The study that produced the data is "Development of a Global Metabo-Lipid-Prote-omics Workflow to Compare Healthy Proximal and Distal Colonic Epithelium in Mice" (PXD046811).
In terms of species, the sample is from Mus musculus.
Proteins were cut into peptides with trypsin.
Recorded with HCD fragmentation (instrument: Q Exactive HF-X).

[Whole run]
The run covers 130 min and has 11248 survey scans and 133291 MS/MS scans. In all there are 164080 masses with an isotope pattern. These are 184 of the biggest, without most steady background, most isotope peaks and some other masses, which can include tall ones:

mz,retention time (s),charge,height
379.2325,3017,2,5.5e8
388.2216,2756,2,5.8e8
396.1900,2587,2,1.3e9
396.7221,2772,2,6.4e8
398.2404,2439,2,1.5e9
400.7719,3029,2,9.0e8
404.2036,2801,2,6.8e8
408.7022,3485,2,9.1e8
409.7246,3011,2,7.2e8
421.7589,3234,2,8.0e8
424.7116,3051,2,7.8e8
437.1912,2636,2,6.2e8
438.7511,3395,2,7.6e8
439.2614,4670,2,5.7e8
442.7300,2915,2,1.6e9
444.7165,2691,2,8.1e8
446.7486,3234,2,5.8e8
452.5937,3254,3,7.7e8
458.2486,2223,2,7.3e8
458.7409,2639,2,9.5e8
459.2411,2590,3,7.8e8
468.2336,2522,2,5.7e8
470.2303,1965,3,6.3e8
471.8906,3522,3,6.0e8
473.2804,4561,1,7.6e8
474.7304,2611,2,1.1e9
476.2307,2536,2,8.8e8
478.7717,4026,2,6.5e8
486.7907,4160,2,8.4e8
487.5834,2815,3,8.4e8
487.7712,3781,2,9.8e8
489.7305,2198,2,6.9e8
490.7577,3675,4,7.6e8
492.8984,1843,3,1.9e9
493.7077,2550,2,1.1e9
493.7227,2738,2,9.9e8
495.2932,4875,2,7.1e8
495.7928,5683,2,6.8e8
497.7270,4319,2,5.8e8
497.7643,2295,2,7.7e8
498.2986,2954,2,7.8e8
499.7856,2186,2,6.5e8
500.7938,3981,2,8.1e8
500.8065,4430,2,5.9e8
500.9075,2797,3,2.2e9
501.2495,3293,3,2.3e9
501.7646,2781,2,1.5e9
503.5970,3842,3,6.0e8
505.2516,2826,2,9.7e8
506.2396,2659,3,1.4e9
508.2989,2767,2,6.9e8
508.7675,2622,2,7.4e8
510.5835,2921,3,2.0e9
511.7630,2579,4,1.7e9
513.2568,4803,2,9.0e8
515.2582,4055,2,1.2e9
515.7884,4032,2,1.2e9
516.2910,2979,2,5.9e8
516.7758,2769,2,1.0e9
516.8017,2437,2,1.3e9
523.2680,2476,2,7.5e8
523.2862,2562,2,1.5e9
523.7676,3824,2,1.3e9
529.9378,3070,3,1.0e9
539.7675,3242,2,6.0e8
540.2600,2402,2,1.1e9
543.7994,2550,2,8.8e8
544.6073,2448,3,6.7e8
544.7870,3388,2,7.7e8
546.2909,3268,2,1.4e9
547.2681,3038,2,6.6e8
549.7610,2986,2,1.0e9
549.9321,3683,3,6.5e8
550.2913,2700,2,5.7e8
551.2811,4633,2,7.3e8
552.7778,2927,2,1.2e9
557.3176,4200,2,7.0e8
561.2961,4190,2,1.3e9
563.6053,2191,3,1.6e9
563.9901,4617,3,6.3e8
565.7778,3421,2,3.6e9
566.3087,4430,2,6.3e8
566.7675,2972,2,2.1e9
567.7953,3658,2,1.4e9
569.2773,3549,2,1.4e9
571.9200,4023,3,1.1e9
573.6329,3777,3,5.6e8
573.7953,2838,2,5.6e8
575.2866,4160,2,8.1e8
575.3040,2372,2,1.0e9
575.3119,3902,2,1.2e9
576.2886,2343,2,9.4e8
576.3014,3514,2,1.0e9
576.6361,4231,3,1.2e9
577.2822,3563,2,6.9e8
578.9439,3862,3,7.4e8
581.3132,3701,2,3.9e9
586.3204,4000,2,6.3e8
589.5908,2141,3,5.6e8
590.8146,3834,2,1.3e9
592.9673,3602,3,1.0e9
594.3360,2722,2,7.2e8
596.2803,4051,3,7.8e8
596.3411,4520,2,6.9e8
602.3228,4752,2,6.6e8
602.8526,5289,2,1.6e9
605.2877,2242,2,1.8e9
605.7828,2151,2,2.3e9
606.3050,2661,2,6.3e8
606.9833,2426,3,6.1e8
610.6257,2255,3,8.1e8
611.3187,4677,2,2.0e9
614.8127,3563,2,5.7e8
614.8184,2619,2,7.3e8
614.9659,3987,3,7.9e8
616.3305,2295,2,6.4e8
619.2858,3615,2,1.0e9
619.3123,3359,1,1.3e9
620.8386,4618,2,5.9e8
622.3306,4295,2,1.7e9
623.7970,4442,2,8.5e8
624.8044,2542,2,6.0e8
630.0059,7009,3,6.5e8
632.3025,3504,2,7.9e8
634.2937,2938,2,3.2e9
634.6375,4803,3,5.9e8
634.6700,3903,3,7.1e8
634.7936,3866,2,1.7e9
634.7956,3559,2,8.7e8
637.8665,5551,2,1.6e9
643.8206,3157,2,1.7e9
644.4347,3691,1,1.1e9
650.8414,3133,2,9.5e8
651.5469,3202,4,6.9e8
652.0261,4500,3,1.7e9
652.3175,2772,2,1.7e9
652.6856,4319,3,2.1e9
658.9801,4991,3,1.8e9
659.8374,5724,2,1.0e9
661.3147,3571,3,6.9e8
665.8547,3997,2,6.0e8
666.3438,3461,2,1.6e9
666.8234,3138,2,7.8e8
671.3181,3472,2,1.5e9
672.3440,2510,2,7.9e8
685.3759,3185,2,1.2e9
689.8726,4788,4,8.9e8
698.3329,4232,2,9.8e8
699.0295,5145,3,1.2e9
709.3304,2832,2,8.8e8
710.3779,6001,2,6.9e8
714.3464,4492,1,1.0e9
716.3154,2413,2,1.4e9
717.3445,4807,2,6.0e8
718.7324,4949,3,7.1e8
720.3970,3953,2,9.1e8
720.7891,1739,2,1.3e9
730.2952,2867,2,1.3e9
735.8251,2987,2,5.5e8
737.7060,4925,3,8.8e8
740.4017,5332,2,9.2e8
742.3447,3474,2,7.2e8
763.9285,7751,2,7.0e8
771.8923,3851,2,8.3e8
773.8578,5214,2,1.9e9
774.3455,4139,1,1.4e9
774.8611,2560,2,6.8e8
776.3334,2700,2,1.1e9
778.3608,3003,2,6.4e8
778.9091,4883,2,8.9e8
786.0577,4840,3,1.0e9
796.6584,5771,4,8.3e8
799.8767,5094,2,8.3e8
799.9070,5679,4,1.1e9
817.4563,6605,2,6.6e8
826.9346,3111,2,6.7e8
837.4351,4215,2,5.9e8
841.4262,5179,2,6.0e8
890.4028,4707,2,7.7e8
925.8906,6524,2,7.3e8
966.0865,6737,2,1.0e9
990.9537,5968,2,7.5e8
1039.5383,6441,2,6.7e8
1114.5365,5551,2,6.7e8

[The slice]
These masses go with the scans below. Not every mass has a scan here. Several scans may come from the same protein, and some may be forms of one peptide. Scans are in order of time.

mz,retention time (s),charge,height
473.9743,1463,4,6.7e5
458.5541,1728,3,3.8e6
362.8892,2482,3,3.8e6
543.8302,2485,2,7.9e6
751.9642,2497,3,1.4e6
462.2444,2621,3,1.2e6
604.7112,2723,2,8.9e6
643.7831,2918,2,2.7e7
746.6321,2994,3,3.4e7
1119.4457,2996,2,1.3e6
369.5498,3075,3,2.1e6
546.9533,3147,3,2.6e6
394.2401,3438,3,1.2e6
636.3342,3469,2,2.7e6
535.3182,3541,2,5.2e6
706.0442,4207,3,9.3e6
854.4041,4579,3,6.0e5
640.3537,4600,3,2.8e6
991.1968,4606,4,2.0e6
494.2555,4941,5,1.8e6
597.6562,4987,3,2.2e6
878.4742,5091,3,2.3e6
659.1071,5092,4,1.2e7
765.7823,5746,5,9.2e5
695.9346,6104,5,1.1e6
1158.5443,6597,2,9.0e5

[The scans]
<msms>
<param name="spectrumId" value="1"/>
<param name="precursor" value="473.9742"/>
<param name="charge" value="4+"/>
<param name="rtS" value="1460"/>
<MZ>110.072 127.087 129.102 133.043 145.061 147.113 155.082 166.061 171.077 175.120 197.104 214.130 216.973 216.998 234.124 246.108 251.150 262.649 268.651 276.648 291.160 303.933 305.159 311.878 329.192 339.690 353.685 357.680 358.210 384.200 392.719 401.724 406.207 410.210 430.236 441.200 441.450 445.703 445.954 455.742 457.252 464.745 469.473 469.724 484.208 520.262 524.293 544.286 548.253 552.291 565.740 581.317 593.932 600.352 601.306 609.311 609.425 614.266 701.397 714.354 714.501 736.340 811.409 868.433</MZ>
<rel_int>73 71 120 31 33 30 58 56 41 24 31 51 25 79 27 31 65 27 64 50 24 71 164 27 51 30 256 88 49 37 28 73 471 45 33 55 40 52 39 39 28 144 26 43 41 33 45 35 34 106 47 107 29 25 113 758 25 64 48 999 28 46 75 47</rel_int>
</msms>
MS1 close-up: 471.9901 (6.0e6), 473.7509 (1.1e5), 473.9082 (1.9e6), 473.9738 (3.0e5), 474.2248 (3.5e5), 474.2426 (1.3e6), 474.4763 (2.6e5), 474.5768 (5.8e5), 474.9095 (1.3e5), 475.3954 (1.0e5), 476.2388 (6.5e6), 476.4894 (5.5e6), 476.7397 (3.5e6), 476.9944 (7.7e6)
Ion assignments:
* 175.120 = y1
* 520.262 = y4
* 736.340 = y6
* 484.208 = y8++
* 565.740 = y9++
* 614.266 = y10++
* 548.253 = y14+++
* 593.932 = y15+++
* 445.703 = y15++++
* 251.150 = b2
* 469.473 = precursor-H2O++++
* 110.072 = immonium H
* 133.043 = immonium C(cam)
* 445.954 = y15++++ M+1
* 469.724 = precursor-H2O++++ M+1
Suggested sequence: IHTGEKPYAC[Carbamidomethyl]SEC[Carbamidomethyl]GKR
Confidence in the match: probable, 90%

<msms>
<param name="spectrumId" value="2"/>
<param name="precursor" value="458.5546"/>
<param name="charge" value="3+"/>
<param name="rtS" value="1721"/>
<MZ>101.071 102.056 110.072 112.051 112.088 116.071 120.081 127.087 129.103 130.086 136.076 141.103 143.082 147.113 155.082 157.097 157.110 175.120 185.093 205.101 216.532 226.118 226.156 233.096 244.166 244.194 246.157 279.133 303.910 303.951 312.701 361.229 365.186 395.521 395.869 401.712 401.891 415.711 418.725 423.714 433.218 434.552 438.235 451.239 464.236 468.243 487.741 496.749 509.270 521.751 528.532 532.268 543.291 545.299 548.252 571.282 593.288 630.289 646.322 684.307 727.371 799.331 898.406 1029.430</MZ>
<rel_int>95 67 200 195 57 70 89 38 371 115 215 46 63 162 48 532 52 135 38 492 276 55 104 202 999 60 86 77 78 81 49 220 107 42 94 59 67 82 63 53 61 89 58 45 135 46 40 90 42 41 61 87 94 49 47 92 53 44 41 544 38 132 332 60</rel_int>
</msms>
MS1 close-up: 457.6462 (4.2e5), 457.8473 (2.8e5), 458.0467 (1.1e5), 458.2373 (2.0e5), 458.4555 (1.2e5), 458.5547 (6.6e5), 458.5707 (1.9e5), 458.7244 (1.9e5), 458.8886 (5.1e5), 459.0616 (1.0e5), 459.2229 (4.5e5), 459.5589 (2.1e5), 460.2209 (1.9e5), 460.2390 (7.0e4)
Ion assignments:
* 147.113 = y1
* 244.166 = y2
* 415.711 = y7++
* 464.236 = y8++
* 521.751 = y9++
* 571.282 = y10++
* 233.096 = b2
* 129.103 = y1-H2O
* 130.086 = y1-NH3
* 226.156 = y2-H2O
* 205.101 = a2
* 684.307 = int(PNSRND)
* 112.088 = immonium R-NH3
Suggested sequence: TMVDPNSRNDPK
Confidence in the match: secure, 99%
Looks chimeric with: RDLTGPSHAGAYK/3 at m/z 458.24, with y4 438.235, y5 509.270, b5 543.291, b7 727.371

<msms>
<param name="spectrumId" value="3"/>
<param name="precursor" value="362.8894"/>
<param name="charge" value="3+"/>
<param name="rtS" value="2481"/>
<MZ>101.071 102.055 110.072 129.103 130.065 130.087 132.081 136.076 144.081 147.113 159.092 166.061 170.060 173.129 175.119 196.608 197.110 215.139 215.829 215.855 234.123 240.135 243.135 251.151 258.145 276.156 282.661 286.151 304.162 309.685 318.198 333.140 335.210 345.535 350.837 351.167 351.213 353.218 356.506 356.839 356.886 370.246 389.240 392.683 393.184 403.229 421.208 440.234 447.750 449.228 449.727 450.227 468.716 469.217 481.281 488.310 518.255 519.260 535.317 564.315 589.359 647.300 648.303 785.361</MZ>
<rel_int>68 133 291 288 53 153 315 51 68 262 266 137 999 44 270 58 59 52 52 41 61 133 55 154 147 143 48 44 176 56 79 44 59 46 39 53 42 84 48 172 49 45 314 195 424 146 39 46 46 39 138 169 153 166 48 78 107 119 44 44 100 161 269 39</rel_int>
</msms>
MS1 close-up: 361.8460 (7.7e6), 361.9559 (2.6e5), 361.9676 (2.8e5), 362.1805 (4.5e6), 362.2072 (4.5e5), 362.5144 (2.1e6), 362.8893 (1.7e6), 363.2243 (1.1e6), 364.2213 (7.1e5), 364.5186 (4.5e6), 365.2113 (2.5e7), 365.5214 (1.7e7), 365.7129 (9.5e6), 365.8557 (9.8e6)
Ion assignments:
* 147.113 = y1
* 276.156 = y2
* 389.240 = y3
* 488.310 = y4
* 589.359 = y5
* 370.246 = b3
* 129.103 = y1-H2O
* 130.087 = y1-NH3
* 258.145 = y2-H2O
* 240.135 = b2-NH3
* 353.218 = b3-NH3
* 481.281 = b4-NH3
* 101.071 = a1
* 356.886 = precursor-H2O+++
* 102.055 = immonium E
Suggested sequence: QKLQTVLEK
Confidence in the match: secure, 99%

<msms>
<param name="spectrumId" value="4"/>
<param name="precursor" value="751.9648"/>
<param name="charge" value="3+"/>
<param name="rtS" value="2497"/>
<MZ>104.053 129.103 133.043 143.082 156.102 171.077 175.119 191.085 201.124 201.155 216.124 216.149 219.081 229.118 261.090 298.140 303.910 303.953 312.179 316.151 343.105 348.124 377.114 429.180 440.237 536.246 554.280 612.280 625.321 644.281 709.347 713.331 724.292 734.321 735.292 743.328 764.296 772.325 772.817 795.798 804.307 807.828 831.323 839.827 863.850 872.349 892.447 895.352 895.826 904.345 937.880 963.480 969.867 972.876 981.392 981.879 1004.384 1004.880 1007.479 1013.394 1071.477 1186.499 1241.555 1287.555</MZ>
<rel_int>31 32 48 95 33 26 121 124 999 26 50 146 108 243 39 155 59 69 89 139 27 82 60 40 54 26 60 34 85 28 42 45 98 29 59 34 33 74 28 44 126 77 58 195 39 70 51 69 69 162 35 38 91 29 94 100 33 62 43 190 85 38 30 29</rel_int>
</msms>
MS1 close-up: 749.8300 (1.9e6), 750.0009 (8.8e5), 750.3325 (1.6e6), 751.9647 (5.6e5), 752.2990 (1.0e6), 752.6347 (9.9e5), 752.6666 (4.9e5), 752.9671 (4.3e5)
Ion assignments:
* 175.119 = y1
* 312.179 = y2
* 440.237 = y3
* 554.280 = y4
* 625.321 = y5
* 1071.477 = y9
* 536.246 = y9++
* 1186.499 = y10
* 1287.555 = y11
* 644.281 = y11++
* 724.292 = y12++
* 804.307 = y13++
* 839.827 = y14++
* 904.345 = y15++
* 969.867 = y16++
* 1013.394 = y17++
* 229.118 = b2
* 316.151 = b3
* 1007.479 = y9-CH4SO
* 612.280 = y11-CH4SO++
* 795.798 = y13-NH3++
* 807.828 = y14-CH4SO++
* 831.323 = y14-NH3++
* 872.349 = y15-CH4SO++
* 895.352 = y15-H2O++
* 895.826 = y15-NH3++
* 981.392 = y17-CH4SO++
* 1004.384 = y17-H2O++
* 1004.880 = y17-NH3++
* 298.140 = b3-H2O
* 429.180 = b4-H2O
* 201.124 = a2
* 191.085 = int(SM-CO)
* 219.081 = int(SM)
* 261.090 = int(ME)
* 348.124 = int(SME)
* 377.114 = int(C[Carbamidomethyl]TD)
* 104.053 = immonium M
* 133.043 = immonium C(cam)
Suggested sequence: DISMEAC[Carbamidomethyl]C[Carbamidomethyl]TDGNQM[Oxidation]ANQHR
Confidence in the match: secure, 99%

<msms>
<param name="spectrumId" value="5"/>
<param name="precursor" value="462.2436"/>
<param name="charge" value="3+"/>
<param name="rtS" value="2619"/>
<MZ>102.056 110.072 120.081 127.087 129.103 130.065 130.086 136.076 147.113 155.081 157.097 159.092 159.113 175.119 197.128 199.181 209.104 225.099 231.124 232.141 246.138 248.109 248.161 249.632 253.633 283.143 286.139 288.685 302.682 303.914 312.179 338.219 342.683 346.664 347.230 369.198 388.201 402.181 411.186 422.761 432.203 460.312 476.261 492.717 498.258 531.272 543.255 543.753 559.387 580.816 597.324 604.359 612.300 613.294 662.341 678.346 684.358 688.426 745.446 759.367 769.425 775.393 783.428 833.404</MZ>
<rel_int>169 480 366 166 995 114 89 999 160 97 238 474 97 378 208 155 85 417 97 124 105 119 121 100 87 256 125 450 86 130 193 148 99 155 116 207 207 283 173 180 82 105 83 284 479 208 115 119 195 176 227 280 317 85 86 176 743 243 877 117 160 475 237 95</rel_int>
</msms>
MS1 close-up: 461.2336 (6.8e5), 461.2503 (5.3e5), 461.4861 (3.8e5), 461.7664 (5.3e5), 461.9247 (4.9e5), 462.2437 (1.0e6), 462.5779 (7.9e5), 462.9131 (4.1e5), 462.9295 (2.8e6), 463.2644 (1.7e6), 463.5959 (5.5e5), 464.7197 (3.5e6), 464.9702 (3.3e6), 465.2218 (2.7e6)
Ion assignments:
* 175.119 = y1
* 432.203 = y3
* 531.272 = y4
* 678.346 = y5
* 775.393 = y6
* 388.201 = y6++
* 580.816 = y10++
* 225.099 = b2
* 110.072 = immonium H
* 120.081 = immonium F
Suggested sequence: SHSGLKPFVC[Carbamidomethyl]PR
Confidence in the match: secure, 99%
Looks chimeric with: KHAGPIVSVWHR/3 at m/z 462.93, with y2 312.179, y3 498.258, y4 597.324, b6 604.359, y5 684.358, y6 783.428

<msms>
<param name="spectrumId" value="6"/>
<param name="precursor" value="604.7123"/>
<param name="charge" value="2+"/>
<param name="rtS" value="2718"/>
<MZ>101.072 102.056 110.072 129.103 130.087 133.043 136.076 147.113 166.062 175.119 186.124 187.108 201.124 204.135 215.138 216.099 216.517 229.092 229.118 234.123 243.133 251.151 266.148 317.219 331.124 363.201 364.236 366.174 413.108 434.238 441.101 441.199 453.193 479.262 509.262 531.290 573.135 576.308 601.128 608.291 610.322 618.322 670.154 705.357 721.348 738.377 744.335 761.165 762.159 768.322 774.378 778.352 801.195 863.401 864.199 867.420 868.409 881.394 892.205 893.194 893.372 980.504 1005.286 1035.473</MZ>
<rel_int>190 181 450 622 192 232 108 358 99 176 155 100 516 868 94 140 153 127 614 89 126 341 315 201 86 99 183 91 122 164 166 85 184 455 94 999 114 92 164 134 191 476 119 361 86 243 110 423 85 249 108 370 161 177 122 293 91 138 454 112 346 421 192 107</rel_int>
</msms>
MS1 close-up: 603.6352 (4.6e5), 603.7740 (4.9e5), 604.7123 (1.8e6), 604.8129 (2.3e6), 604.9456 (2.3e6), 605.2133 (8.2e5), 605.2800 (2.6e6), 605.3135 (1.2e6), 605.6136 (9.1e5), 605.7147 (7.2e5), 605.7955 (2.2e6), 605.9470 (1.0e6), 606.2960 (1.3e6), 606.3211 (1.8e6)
Ion assignments:
* 147.113 = y1
* 204.135 = y2
* 317.219 = y3
* 608.291 = y5
* 768.322 = y6
* 453.193 = y7++
* 441.101 = b3
* 601.128 = b4
* 761.165 = b5
* 892.205 = b6
* 1005.286 = b7
* 129.103 = y1-H2O
* 130.087 = y1-NH3
* 186.124 = y2-H2O
* 187.108 = y2-NH3
* 413.108 = a3
* 573.135 = a4
* 110.072 = immonium H
* 133.043 = immonium C(cam)
Suggested sequence: C[Pyro-carbamidomethyl]C[Carbamidomethyl]HC[Carbamidomethyl]C[Carbamidomethyl]MLGK
Confidence in the match: probable, 90%

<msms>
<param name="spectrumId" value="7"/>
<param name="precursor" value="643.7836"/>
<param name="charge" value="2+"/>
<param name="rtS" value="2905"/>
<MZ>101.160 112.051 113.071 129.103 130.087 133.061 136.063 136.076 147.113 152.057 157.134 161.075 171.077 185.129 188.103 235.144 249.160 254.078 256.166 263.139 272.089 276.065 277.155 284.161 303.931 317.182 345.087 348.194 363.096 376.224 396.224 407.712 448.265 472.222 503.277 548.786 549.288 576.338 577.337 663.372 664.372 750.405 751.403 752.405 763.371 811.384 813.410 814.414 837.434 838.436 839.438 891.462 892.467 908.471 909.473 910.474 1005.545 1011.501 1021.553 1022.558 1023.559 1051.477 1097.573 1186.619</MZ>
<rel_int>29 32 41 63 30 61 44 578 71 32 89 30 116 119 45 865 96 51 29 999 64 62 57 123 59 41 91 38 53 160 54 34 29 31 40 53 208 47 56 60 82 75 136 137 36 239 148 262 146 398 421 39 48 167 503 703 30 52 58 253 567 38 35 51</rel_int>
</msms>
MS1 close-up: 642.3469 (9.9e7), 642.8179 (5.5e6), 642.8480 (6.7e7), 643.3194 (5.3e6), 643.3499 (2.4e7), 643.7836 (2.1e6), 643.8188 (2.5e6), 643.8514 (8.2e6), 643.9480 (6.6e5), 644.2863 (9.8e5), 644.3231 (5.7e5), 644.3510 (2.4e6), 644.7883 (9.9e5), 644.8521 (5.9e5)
Ion assignments:
* 147.113 = y1
* 811.384 = y7
* 1011.501 = y9
* 276.065 = b2
* 363.096 = b3
* 129.103 = y1-H2O
* 130.087 = y1-NH3
* 345.087 = b3-H2O
* 136.076 = immonium Y
Suggested sequence: DC[Carbamidomethyl]SLPYTSESK
Confidence in the match: probable, 90%

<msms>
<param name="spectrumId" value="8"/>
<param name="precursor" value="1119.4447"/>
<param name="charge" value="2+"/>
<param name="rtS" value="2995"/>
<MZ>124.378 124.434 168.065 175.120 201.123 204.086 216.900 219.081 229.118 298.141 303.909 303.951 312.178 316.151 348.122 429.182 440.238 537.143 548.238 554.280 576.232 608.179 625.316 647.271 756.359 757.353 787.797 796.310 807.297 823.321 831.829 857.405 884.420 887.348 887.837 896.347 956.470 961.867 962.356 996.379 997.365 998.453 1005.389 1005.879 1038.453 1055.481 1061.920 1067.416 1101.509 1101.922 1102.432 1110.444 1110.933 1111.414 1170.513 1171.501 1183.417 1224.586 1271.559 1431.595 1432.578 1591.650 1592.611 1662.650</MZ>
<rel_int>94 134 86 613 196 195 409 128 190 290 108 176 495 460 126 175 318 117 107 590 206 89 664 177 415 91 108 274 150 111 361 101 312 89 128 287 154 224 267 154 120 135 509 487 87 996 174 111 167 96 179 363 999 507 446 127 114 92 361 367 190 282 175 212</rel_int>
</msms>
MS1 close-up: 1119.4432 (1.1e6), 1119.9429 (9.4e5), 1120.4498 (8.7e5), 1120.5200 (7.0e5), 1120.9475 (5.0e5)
Compared with scan 4, the neutral mass is about 16.00 Da lighter. Recurring here: scan 4's b2, b3, y1, y2, y3, y4 and y5. Shifted by that mass, divided by the ion's charge: scan 4's y9 to 1055.481, y10 to 1170.513, y11 to 1271.559, y13++ to 796.310, y14++ to 831.829.
Ion assignments:
* 175.120 = y1
* 312.178 = y2
* 440.238 = y3
* 554.280 = y4
* 625.316 = y5
* 756.359 = y6
* 884.420 = y7
* 998.453 = y8
* 1055.481 = y9
* 1170.513 = y10
* 1271.559 = y11
* 1431.595 = y12
* 796.310 = y13++
* 1662.650 = y14
* 831.829 = y14++
* 896.347 = y15++
* 961.867 = y16++
* 1005.389 = y17++
* 1061.920 = y18++
* 229.118 = b2
* 316.151 = b3
* 576.232 = b5
* 647.271 = b6
* 807.297 = b7
* 1183.417 = b10
* 1038.453 = y9-NH3
* 787.797 = y13-NH3++
* 823.321 = y14-NH3++
* 887.348 = y15-H2O++
* 887.837 = y15-NH3++
* 996.379 = y17-H2O++
* 298.141 = b3-H2O
* 429.182 = b4-H2O
* 201.123 = a2
* 548.238 = a5
* 1110.444 = precursor-H2O++
* 1110.933 = precursor-NH3++
* 219.081 = int(SM)
* 348.122 = int(SME)
* 537.143 = int(C[Carbamidomethyl]C[Carbamidomethyl]TD)
Suggested sequence: DISMEAC[Carbamidomethyl]C[Carbamidomethyl]TDGNQMANQHR
Confidence in the match: secure, 99%

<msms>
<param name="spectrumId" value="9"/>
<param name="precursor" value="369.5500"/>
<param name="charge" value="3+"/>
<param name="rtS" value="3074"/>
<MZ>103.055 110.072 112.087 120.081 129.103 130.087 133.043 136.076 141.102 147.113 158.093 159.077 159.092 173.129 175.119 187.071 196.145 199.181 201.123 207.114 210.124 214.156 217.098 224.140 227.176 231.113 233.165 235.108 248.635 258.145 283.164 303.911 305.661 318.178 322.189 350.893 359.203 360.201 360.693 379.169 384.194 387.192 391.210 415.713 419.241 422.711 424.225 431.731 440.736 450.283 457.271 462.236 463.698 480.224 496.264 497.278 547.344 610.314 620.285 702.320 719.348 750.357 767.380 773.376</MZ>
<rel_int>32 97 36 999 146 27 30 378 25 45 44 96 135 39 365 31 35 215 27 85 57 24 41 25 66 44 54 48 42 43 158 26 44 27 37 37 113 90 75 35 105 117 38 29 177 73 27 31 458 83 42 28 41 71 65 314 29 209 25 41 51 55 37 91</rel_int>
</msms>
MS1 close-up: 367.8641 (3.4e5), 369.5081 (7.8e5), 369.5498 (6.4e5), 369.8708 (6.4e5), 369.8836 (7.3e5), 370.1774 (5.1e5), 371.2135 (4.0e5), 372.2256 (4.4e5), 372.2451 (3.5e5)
Ion assignments:
* 175.119 = y1
* 283.164 = y4++
* 767.380 = y6
* 384.194 = y6++
* 440.736 = y7++
* 497.278 = y8++
* 227.176 = b2
* 158.093 = y1-NH3
* 750.357 = y6-NH3
* 431.731 = y7-H2O++
* 199.181 = a2
* 391.210 = int(AYR)
* 112.087 = immonium R-NH3
* 136.076 = immonium Y
Suggested sequence: ILISDAYRR
Confidence in the match: secure, 99%

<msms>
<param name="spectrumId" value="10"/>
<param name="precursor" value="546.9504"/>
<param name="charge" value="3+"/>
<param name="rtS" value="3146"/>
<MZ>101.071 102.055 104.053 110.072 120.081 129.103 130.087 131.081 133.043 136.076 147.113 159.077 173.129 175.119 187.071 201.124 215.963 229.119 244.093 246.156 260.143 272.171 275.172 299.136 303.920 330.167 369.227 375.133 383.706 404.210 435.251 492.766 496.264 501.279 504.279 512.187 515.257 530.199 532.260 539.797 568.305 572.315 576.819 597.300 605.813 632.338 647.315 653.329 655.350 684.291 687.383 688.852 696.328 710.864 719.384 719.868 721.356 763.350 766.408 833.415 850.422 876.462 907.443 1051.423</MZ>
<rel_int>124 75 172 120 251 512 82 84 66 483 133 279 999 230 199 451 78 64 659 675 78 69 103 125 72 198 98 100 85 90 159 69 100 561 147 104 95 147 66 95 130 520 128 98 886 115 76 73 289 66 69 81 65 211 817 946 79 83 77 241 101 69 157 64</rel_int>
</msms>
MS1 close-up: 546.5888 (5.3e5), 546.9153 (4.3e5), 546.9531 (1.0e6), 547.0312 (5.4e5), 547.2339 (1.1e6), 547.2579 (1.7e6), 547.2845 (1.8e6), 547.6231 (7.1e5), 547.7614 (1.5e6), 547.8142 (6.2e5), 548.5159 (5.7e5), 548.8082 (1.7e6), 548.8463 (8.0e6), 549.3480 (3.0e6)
Ion assignments:
* 175.119 = y1
* 272.171 = y2
* 435.251 = y7++
* 492.766 = y8++
* 605.813 = y10++
* 655.350 = y11++
* 719.868 = y12++
* 201.124 = b2
* 330.167 = b3
* 597.300 = y10-NH3++
* 710.864 = y12-H2O++
* 173.129 = a2
* 102.055 = immonium E
Suggested sequence: TVEVPEDEVVRNPR
Confidence in the match: probable, 90%
Looks chimeric with: DAGMFAPTQR/2 at m/z 547.26, with b2 187.071, b3 244.093, b4 375.133, y4 501.279, y5 572.315, y6 719.384, y7 850.422, y8 907.443

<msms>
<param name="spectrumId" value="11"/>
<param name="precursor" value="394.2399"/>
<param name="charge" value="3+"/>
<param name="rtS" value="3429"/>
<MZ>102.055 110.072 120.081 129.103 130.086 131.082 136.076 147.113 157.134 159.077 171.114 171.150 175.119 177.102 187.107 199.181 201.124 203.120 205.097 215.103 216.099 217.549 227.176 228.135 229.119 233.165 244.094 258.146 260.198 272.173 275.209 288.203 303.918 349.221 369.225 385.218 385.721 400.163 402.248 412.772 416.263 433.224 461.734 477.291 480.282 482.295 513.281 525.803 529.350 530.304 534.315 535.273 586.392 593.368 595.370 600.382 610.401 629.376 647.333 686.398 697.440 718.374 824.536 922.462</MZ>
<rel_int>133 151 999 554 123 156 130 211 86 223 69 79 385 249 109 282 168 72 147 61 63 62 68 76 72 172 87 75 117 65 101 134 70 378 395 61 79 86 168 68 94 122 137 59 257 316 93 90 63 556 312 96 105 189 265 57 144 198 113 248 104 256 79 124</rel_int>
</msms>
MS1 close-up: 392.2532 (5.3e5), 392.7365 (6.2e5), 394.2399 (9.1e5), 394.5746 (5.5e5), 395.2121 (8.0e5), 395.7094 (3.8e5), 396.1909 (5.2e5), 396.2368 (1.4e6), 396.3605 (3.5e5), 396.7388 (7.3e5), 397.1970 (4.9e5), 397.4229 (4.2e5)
Ion assignments:
* 175.119 = y1
* 272.173 = y2
* 369.225 = y3
* 610.401 = y5
* 824.536 = y7
* 412.772 = y7++
* 477.291 = y8++
* 534.315 = y9++
* 228.135 = b2
* 525.803 = y9-NH3++
* 102.055 = immonium E
Suggested sequence: INETLKLPPR
Confidence in the match: secure, 99%

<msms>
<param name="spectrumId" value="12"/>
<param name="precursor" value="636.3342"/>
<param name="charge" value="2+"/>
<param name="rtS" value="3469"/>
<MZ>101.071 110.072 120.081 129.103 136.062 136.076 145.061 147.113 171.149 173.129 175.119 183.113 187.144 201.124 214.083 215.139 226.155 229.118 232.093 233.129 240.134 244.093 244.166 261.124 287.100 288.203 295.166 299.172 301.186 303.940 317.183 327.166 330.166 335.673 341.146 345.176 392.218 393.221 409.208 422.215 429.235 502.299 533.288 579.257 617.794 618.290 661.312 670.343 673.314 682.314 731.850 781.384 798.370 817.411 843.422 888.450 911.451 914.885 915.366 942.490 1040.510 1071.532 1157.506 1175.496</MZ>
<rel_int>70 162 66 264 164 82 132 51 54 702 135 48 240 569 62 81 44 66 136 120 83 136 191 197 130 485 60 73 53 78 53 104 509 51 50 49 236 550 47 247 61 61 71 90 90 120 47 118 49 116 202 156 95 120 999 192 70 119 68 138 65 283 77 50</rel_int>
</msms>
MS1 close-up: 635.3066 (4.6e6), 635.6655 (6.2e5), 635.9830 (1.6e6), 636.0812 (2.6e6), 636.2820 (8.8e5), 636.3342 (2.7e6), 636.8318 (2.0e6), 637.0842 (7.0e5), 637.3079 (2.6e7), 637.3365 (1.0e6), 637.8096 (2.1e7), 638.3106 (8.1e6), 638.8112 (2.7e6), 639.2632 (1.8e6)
Against scan 10, the neutral mass is about 367.18 Da lighter. Shared peaks include scan 10's b2, b3 and y1. Shifted by that mass, divided by the ion's charge: that scan's y10++ to 422.215 (y7++ here).
Ion assignments:
* 175.119 = y1
* 502.299 = y4
* 843.422 = y7
* 422.215 = y7++
* 942.490 = y8
* 1071.532 = y9
* 201.124 = b2
* 330.166 = b3
* 429.235 = b4
* 183.113 = b2-H2O
* 173.129 = a2
Suggested sequence: TVEVPEDEVVR
Confidence in the match: probable, 90%
Looks chimeric with: SGSIVVEGHELHEEDIR/3 at m/z 635.98, with b2 145.061, b3 232.093, y2 288.203, b4 345.176, y5 661.312, y6 798.370

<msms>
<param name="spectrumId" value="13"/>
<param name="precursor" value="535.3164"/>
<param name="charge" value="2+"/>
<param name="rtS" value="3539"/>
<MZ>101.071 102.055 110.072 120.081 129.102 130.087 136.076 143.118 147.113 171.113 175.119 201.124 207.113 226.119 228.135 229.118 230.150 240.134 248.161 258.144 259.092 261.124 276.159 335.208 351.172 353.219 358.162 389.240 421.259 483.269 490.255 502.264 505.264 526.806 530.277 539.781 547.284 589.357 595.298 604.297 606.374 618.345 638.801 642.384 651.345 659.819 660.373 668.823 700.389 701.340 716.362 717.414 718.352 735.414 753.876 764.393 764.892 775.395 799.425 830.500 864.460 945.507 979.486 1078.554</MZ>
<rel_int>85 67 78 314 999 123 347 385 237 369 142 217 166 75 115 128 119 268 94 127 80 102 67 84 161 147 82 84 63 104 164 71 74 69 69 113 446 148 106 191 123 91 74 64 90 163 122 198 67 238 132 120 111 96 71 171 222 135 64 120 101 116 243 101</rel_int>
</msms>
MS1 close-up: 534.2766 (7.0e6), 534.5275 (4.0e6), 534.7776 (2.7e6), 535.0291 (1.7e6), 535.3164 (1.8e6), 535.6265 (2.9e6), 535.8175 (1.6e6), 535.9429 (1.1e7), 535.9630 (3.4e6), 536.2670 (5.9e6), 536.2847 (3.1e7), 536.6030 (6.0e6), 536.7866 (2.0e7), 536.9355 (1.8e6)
Compared with scan 3, the neutral mass is about 17.03 Da lighter. Recurring here: that scan's y1, y3 and y5. Shifted by that mass: that scan's b3 to 353.219.
Ion assignments:
* 147.113 = y1
* 389.240 = y3
* 589.357 = y5
* 717.414 = y6
* 830.500 = y7
* 240.134 = b2
* 353.219 = b3
* 129.102 = y1-H2O
* 130.087 = y1-NH3
* 258.144 = y2-H2O
* 700.389 = y6-NH3
* 335.208 = b3-H2O
* 526.806 = precursor-NH3++
* 101.071 = immonium Q
* 102.055 = immonium E
Suggested sequence: [Gln->pyro-Glu]-QKLQTVLEK
Confidence in the match: secure, 99%

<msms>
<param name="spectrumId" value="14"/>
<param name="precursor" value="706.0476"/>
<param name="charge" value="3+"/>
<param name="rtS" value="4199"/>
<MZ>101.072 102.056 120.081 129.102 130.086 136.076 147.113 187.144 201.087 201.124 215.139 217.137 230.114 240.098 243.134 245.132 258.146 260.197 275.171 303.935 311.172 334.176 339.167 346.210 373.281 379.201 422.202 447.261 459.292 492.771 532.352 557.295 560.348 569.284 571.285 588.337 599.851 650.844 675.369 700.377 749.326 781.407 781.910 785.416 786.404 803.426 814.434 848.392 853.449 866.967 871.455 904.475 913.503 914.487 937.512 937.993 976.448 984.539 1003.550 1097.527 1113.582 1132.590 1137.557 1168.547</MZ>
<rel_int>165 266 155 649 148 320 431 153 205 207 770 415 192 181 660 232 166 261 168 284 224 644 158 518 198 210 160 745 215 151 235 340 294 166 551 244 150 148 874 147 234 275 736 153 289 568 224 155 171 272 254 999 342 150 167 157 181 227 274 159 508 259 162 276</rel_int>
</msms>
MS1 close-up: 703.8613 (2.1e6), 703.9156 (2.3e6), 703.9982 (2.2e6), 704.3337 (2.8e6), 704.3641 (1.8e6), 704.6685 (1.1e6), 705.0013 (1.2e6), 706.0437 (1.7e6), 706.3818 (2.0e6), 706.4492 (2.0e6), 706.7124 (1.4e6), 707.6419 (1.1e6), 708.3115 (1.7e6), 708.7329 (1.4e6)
Ion assignments:
* 147.113 = y1
* 275.171 = y2
* 346.210 = y3
* 459.292 = y4
* 588.337 = y5
* 675.369 = y6
* 803.426 = y7
* 904.475 = y8
* 1003.550 = y9
* 1132.590 = y10
* 243.134 = b2
* 814.434 = b7
* 913.503 = b8
* 984.539 = b9
* 492.771 = b9++
* 1113.582 = b10
* 557.295 = b10++
* 129.102 = y1-H2O
* 130.086 = y1-NH3
* 258.146 = y2-NH3
* 785.416 = y7-H2O
* 786.404 = y7-NH3
* 215.139 = a2
* 201.087 = int(AE)
* 201.124 = int(VT)
* 230.114 = int(TQ)
* 101.072 = immonium Q
* 102.056 = immonium E
Suggested sequence: LESEKLNVAEVTQSEIAQK
Confidence in the match: probable, 90%

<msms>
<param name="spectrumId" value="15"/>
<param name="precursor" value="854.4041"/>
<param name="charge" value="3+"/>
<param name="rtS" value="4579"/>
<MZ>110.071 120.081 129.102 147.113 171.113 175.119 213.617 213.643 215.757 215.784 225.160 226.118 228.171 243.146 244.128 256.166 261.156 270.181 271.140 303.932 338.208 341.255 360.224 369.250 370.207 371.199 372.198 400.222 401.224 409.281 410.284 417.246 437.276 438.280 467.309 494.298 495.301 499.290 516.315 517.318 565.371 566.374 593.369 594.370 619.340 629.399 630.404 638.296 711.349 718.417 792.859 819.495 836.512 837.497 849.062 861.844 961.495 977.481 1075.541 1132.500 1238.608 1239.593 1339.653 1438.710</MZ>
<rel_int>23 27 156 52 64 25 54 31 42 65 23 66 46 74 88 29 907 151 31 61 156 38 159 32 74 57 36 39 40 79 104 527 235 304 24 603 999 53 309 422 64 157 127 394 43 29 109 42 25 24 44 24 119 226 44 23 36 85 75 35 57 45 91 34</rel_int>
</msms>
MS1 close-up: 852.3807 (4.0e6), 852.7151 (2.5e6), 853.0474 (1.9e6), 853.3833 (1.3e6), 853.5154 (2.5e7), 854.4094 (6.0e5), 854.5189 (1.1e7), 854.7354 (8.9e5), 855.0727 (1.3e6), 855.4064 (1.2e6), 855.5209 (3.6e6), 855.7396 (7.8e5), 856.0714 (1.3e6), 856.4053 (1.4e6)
Ion assignments:
* 147.113 = y1
* 638.296 = y5
* 977.481 = y8
* 792.859 = b14++
* 129.102 = y1-H2O
* 110.071 = immonium H
* 120.081 = immonium F
Suggested sequence: GASSVHC[Carbamidomethyl]QSLNKWEPELPSC[Carbamidomethyl]FK
Confidence in the match: uncertain, 60%

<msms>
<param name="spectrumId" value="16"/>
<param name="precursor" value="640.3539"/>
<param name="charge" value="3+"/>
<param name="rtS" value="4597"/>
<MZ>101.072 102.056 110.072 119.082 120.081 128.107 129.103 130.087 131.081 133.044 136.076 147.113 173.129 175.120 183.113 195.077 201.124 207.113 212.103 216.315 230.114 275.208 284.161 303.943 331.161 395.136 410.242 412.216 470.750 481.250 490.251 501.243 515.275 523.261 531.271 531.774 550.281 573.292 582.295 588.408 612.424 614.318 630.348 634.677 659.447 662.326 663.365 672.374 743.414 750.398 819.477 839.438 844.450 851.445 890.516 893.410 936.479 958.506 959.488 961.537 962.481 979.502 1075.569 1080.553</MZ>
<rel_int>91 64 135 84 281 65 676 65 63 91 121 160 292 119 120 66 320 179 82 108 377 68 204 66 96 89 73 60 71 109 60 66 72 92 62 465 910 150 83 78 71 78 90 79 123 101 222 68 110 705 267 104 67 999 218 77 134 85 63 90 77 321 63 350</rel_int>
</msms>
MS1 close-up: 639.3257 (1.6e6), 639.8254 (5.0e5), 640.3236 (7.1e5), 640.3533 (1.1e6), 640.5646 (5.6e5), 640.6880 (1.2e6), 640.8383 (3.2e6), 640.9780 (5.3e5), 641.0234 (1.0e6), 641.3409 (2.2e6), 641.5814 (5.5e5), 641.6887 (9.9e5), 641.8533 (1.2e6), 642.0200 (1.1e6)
Ion assignments:
* 147.113 = y1
* 275.208 = y2
* 588.408 = y5
* 659.447 = y6
* 819.477 = y7
* 410.242 = y7++
* 890.516 = y8
* 839.438 = y16++
* 672.374 = b6
* 743.414 = b7
* 958.506 = b9
* 515.275 = b10++
* 129.103 = y1-H2O
* 130.087 = y1-NH3
* 470.750 = b9-H2O++
* 634.677 = precursor-NH3+++
* 133.044 = immonium C(cam)
Suggested sequence: KLALDMATNAAC[Carbamidomethyl]ASLLKK
Confidence in the match: secure, 99%
Looks chimeric with: VTTQTSLPMFR/2 at m/z 640.84, with y1 175.120, b2 201.124, y4 550.281, y5 663.365, y6 750.398, y7 851.445, b9 959.488, y8 979.502, y9 1080.553

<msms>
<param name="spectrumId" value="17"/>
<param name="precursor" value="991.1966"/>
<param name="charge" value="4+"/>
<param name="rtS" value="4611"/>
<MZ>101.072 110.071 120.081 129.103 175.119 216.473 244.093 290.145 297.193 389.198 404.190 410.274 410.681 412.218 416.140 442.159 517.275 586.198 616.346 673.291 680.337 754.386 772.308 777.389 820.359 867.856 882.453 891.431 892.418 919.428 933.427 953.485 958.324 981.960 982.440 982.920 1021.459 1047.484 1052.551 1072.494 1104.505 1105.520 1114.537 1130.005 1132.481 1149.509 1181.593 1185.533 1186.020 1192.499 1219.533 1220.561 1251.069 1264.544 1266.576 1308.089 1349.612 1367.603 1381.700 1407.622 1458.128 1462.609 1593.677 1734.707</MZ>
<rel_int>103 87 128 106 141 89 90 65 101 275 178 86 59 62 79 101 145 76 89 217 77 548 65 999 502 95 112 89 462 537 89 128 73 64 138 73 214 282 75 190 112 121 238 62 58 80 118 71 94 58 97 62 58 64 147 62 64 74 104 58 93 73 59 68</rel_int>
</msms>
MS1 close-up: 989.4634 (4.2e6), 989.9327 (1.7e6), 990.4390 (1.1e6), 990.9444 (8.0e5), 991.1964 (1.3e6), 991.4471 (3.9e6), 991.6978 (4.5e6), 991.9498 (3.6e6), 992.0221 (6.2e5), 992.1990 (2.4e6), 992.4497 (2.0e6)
Ion assignments:
* 175.119 = y1
* 290.145 = y2
* 404.190 = y3
* 517.275 = y4
* 680.337 = y5
* 777.389 = y6
* 389.198 = y6++
* 892.418 = y7
* 1021.459 = y8
* 1149.509 = y9
* 1264.544 = y10
* 1734.707 = y14
* 867.856 = y14++
* 1072.494 = y18++
* 1130.005 = y19++
* 1308.089 = y22++
* 1458.128 = y26++
* 673.291 = b6
* 820.359 = b7
* 410.681 = b7++
* 919.428 = b8
* 1047.484 = b9
* 1104.505 = b10
* 1219.533 = b11
* 1462.609 = b14
* 1114.537 = b21++
* 1220.561 = b23++
* 1349.612 = b25++
* 1132.481 = y9-NH3
* 1185.533 = y20-NH3++
* 1105.520 = b21-H2O++
* 891.431 = a8
* 244.093 = int(EN)
* 297.193 = int(PAK)
* 410.274 = int(PAKI)
* 412.218 = int(DPAK)
* 586.198 = int(PDEED)
* 101.072 = immonium Q
* 120.081 = immonium F
Suggested sequence: ARENSDFVQGN[Deamidated]GADLQDPAKIPDEEDQEDPYLNDR
Confidence in the match: secure, 98%

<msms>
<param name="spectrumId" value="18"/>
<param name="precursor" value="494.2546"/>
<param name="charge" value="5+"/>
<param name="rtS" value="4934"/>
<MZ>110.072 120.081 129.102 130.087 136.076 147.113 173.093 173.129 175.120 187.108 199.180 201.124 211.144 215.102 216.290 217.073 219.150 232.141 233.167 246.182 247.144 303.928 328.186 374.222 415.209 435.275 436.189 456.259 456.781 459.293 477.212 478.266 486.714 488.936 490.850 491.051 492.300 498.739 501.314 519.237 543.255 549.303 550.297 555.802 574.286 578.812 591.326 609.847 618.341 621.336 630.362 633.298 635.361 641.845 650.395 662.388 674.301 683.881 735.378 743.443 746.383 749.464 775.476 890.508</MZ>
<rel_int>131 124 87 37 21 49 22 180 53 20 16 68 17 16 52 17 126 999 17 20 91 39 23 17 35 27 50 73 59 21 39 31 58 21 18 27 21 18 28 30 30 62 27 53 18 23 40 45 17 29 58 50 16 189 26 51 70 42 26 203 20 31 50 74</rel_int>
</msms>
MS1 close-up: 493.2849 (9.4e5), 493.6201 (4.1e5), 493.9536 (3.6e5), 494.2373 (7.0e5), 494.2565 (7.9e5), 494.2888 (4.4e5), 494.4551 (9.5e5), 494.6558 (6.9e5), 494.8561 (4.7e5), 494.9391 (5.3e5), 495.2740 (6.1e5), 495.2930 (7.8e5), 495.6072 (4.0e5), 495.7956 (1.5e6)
Ion assignments:
* 147.113 = y1
* 246.182 = y2
* 173.129 = y3++
* 459.293 = y4
* 456.781 = y8++
* 492.300 = y9++
* 374.222 = y10+++
* 618.341 = y11++
* 436.189 = b7++
* 486.714 = b8++
* 543.255 = b9++
* 674.301 = b11++
* 519.237 = b13+++
* 129.102 = y1-H2O
* 130.087 = y1-NH3
* 490.850 = precursor-NH3^5
* 110.072 = immonium H
* 120.081 = immonium F
* 491.051 = precursor-NH3^5 M+1
Suggested sequence: HERDAFDTLFDHAPDKLNVVK
Confidence in the match: secure, 99%

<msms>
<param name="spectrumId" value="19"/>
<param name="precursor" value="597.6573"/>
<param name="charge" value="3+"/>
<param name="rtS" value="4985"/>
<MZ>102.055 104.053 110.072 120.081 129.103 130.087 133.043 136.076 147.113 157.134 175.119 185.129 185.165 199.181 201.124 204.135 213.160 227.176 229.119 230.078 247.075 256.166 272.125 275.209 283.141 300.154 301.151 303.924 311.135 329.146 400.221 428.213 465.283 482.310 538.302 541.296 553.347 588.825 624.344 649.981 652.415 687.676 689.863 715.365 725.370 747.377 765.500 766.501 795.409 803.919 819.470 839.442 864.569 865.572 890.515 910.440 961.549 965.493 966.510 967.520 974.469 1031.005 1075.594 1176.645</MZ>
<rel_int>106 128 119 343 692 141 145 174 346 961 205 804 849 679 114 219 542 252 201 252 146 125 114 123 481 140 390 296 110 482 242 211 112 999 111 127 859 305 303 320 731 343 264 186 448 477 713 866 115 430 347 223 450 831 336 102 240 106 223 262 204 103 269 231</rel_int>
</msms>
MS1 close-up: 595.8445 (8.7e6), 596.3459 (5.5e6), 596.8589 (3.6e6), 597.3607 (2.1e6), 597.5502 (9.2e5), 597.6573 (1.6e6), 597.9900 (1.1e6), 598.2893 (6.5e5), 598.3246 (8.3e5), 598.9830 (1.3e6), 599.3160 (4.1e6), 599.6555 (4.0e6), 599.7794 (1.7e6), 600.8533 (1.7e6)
Against scan 16, this peptide measures about 128.09 Da lighter. The peaks in common include that scan's y1, y2, y7, y8 and y16++.
Ion assignments:
* 147.113 = y1
* 275.209 = y2
* 819.470 = y7
* 890.515 = y8
* 961.549 = y9
* 1075.594 = y10
* 538.302 = y10++
* 1176.645 = y11
* 588.825 = y11++
* 624.344 = y12++
* 689.863 = y13++
* 747.377 = y14++
* 803.919 = y15++
* 839.442 = y16++
* 185.129 = b2
* 129.103 = y1-H2O
* 130.087 = y1-NH3
* 795.409 = y15-NH3++
* 157.134 = a2
* 300.154 = int(ALD)
* 104.053 = immonium M
* 133.043 = immonium C(cam)
Suggested sequence: LALDMATNAAC[Carbamidomethyl]ASLLKK
Confidence in the match: secure, 99%
Looks chimeric with: GDGVVLVAPPLR/2 at m/z 596.86, with y1 175.119, b3 230.078, b4 329.146, b5 428.213, y4 482.310, b6 541.296, y5 553.347, y6 652.415, y7 765.500, y8 864.569

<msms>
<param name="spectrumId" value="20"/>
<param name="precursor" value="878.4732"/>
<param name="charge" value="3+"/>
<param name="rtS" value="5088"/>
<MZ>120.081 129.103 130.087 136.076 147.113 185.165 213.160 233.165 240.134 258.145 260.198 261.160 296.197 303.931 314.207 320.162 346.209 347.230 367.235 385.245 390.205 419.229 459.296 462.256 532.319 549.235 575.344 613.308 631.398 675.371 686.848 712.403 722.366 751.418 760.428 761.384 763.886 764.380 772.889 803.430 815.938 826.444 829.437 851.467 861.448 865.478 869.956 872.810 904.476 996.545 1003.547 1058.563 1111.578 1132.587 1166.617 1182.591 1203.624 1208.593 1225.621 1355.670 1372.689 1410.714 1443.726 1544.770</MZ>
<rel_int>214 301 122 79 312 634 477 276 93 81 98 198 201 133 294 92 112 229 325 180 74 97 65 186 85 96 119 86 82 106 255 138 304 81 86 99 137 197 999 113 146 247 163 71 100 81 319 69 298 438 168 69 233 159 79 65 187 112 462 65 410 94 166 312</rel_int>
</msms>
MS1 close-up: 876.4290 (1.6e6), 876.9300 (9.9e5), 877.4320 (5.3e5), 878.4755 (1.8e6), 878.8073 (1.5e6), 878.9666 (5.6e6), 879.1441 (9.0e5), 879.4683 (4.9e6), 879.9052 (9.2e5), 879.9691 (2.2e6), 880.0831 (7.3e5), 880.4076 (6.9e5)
Against scan 14, this peptide measures about 517.28 Da heavier. The peaks in common include that scan's y1, y3, y4, y6, y7, y8, y9 and y10. Moved by the same mass, divided by the ion's charge: that scan's b2 to 760.428 (b6 here), b9++ to 751.418 (b13++ here), b10++ to 815.938 (b14++ here).
Ion assignments:
* 147.113 = y1
* 346.209 = y3
* 459.296 = y4
* 675.371 = y6
* 803.430 = y7
* 904.476 = y8
* 1003.547 = y9
* 1132.587 = y10
* 1203.624 = y11
* 1058.563 = y19++
* 261.160 = b2
* 390.205 = b3
* 760.428 = b6
* 751.418 = b13++
* 815.938 = b14++
* 865.478 = b15++
* 129.103 = y1-H2O
* 130.087 = y1-NH3
* 258.145 = y2-NH3
* 233.165 = a2
* 120.081 = immonium F
Suggested sequence: LFEKLESEKLNVAEVTQSEIAQK
Confidence in the match: secure, 99%
Looks chimeric with: VITAFNDGLNHLDSLK/2 at m/z 878.96, with b2 213.160, y2 260.198, b3 314.207, y3 347.230, b4 385.245, y4 462.256, b5 532.319, y5 575.344, y6 712.403, b7 761.384, y7 826.444, y9 996.545, y10 1111.578, b11 1182.591, y11 1225.621, y12 1372.689, b13 1410.714, y13 1443.726, y14 1544.770

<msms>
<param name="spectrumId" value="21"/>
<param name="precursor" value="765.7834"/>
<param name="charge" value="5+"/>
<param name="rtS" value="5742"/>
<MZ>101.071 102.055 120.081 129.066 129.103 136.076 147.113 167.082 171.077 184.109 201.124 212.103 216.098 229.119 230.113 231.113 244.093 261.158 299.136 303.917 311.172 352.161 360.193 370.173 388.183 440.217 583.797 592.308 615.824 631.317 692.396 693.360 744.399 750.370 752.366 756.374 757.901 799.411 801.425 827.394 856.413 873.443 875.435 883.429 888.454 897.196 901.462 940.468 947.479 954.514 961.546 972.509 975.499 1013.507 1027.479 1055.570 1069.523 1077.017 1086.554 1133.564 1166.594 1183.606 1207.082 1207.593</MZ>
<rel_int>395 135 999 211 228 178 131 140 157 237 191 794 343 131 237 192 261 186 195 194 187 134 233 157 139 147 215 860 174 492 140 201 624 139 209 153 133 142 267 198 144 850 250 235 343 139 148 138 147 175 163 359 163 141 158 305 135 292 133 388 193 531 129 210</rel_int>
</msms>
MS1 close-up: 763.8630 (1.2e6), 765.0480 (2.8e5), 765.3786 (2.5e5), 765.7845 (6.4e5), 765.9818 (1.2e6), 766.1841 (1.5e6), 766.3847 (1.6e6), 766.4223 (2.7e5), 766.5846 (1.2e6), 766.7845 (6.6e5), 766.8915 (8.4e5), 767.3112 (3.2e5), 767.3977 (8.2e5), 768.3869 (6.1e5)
Ion assignments:
* 147.113 = y1
* 261.158 = y2
* 631.317 = y5
* 744.399 = y6
* 873.443 = y7
* 972.509 = y8
* 1086.554 = y9
* 1183.606 = y10
* 592.308 = y10++
* 129.066 = b2
* 216.098 = b3
* 388.183 = b5
* 1027.479 = b19++
* 1077.017 = b20++
* 1133.564 = b21++
* 129.103 = y1-H2O
* 856.413 = y7-NH3
* 1069.523 = y9-NH3
* 583.797 = y10-NH3++
* 299.136 = b4-H2O
* 370.173 = b5-H2O
* 101.071 = a2
* 184.109 = int(PN-CO)
* 201.124 = int(DI-CO)
* 212.103 = int(PN)
* 229.119 = int(DI)
* 230.113 = int(TQ)
* 311.172 = int(PNV)
* 440.217 = int(PNVE)
* 102.055 = immonium E
* 120.081 = immonium F
* 136.076 = immonium Y
Suggested sequence: AGSTALYWAC[Carbamidomethyl]HGGHKDIVEVLFTQPNVELNQQNK
Confidence in the match: probable, 90%

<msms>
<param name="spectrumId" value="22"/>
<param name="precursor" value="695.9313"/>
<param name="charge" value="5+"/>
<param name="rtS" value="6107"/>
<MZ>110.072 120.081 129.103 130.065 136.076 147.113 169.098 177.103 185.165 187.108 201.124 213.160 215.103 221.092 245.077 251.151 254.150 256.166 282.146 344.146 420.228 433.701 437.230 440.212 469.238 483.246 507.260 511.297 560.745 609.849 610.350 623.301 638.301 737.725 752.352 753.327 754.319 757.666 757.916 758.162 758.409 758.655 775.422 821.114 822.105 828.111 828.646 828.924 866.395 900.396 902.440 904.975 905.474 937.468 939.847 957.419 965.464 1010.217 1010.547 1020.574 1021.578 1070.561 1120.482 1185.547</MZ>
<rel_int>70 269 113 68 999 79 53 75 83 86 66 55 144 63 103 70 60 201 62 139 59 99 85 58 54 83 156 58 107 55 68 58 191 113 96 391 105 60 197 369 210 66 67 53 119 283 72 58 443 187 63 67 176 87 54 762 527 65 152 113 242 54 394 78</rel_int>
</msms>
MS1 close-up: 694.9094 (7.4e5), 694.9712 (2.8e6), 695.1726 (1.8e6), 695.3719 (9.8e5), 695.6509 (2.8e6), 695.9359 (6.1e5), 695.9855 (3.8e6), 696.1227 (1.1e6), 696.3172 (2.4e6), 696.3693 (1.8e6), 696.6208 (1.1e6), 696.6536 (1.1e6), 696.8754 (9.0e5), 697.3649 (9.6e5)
Ion assignments: none
Suggested sequence: none found
Some peaks fit a peptide that may have been co-isolated: IHWWENVYGFDMSC[Carbamidomethyl]IK/3 at m/z 695.65, with y1 147.113, b2 251.151, y3 420.228, b3 437.230, y4 507.260, y5 638.301, b5 752.352, y6 753.327, b6 866.395, y7 900.396, y8 957.419, b7 965.464, y9 1120.482, b9 1185.547

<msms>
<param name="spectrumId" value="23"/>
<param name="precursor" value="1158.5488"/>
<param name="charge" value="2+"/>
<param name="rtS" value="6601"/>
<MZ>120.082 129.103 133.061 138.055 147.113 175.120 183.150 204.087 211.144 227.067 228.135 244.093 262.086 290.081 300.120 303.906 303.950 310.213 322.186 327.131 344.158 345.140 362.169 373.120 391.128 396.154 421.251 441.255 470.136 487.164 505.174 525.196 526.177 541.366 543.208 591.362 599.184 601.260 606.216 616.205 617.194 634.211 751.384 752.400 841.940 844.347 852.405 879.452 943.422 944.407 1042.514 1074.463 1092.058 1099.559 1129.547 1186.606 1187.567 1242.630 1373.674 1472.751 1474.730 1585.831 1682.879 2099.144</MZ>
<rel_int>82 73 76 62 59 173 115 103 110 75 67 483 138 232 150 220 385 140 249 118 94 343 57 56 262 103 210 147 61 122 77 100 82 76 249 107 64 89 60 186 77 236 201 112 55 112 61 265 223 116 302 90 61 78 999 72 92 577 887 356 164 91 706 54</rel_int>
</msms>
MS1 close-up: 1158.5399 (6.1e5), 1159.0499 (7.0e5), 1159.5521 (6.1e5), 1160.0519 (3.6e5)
Ion assignments:
* 175.120 = y1
* 322.186 = y2
* 421.251 = y3
* 591.362 = y5
* 751.384 = y6
* 879.452 = y7
* 1042.514 = y8
* 1129.547 = y9
* 1242.630 = y10
* 1373.674 = y11
* 1472.751 = y12
* 1585.831 = y13
* 1682.879 = y14
* 841.940 = y14++
* 244.093 = b2
* 345.140 = b3
* 505.174 = b4
* 634.211 = b5
* 844.347 = b7
* 943.422 = b8
* 1074.463 = b9
* 227.067 = b2-NH3
* 327.131 = b3-H2O
* 487.164 = b4-H2O
* 616.205 = b5-H2O
* 617.194 = b5-NH3
* 606.216 = a5
* 183.150 = int(PI-CO)
* 211.144 = int(PI)
* 262.086 = int(TC[Carbamidomethyl])
* 290.081 = int(C[Carbamidomethyl]E)
* 310.213 = int(PIV)
* 373.120 = int(TC[Carbamidomethyl]E-H2O)
* 391.128 = int(TC[Carbamidomethyl]E)
* 441.255 = int(PIVM)
* 120.082 = immonium F
Suggested sequence: DQTC[Carbamidomethyl]EPIVMISYQC[Carbamidomethyl]GLVFR
Confidence in the match: secure, 99%

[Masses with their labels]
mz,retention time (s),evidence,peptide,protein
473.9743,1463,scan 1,IHTGEKPYAC[Carbamidomethyl]SEC[Carbamidomethyl]GKR,Znf787
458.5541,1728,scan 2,TMVDPNSRNDPK,Parva
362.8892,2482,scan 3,QKLQTVLEK,Parva
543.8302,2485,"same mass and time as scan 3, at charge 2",QKLQTVLEK,Parva
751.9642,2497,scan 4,DISMEAC[Carbamidomethyl]C[Carbamidomethyl]TDGNQM[Oxidation]ANQHR,Fbln1
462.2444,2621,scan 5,SHSGLKPFVC[Carbamidomethyl]PR,Znf787
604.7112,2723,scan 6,C[Pyro-carbamidomethyl]C[Carbamidomethyl]HC[Carbamidomethyl]C[Carbamidomethyl]MLGK,Fbln1
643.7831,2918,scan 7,DC[Carbamidomethyl]SLPYTSESK,Fbln1
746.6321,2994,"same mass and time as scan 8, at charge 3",DISMEAC[Carbamidomethyl]C[Carbamidomethyl]TDGNQMANQHR,Fbln1
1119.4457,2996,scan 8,DISMEAC[Carbamidomethyl]C[Carbamidomethyl]TDGNQMANQHR,Fbln1
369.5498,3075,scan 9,ILISDAYRR,Afg3l2
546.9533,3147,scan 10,TVEVPEDEVVRNPR,Mtdh
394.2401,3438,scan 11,INETLKLPPR,Parva
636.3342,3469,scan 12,TVEVPEDEVVR,Mtdh
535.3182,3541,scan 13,[Gln->pyro-Glu]-QKLQTVLEK,Parva
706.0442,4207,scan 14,LESEKLNVAEVTQSEIAQK,Parva
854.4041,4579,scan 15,GASSVHC[Carbamidomethyl]QSLNKWEPELPSC[Carbamidomethyl]FK (uncertain),"Cr1l, if the peptide is right"
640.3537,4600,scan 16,KLALDMATNAAC[Carbamidomethyl]ASLLKK,Ostf1
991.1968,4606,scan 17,ARENSDFVQGN[Deamidated]GADLQDPAKIPDEEDQEDPYLNDR,Fbln1
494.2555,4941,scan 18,HERDAFDTLFDHAPDKLNVVK,Parva
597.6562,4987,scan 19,LALDMATNAAC[Carbamidomethyl]ASLLKK,Ostf1
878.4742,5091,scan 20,LFEKLESEKLNVAEVTQSEIAQK,Parva
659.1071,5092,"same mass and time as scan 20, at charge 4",LFEKLESEKLNVAEVTQSEIAQK,Parva
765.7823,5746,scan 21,AGSTALYWAC[Carbamidomethyl]HGGHKDIVEVLFTQPNVELNQQNK,Ostf1
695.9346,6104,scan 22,unknown,-
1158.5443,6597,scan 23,DQTC[Carbamidomethyl]EPIVMISYQC[Carbamidomethyl]GLVFR,Fbln1

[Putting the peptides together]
- Scans 1 and 5: 2 peptides of Zinc finger protein 787 (Znf787, Q8BIF9). These scans cover residues 115-130 and 171-182 of its 381 residues.
- Scans 2, 3, 11, 13, 14, 18 and 20: 6 peptides of Alpha-parvin (Parva, Q9EPC1). These scans cover residues 82-93, 132-173 and 245-265 of its 372 residues.
- Scans 4, 6, 7, 8, 17 and 23: 5 peptides of Fibulin-1 (Fbln1, Q08879). These scans cover residues 30-59, 109-117, 123-141 and 147-181 of its 705 residues.
- Scans 10 and 12: 2 peptides of Protein LYRIC (Mtdh, Q80WJ7). These scans cover residues 131-144 of its 579 residues.
- Scans 16, 19 and 21: 3 peptides of Osteoclast-stimulating factor 1 (Ostf1, Q62422). These scans cover residues 105-138 and 174-191 of its 215 residues.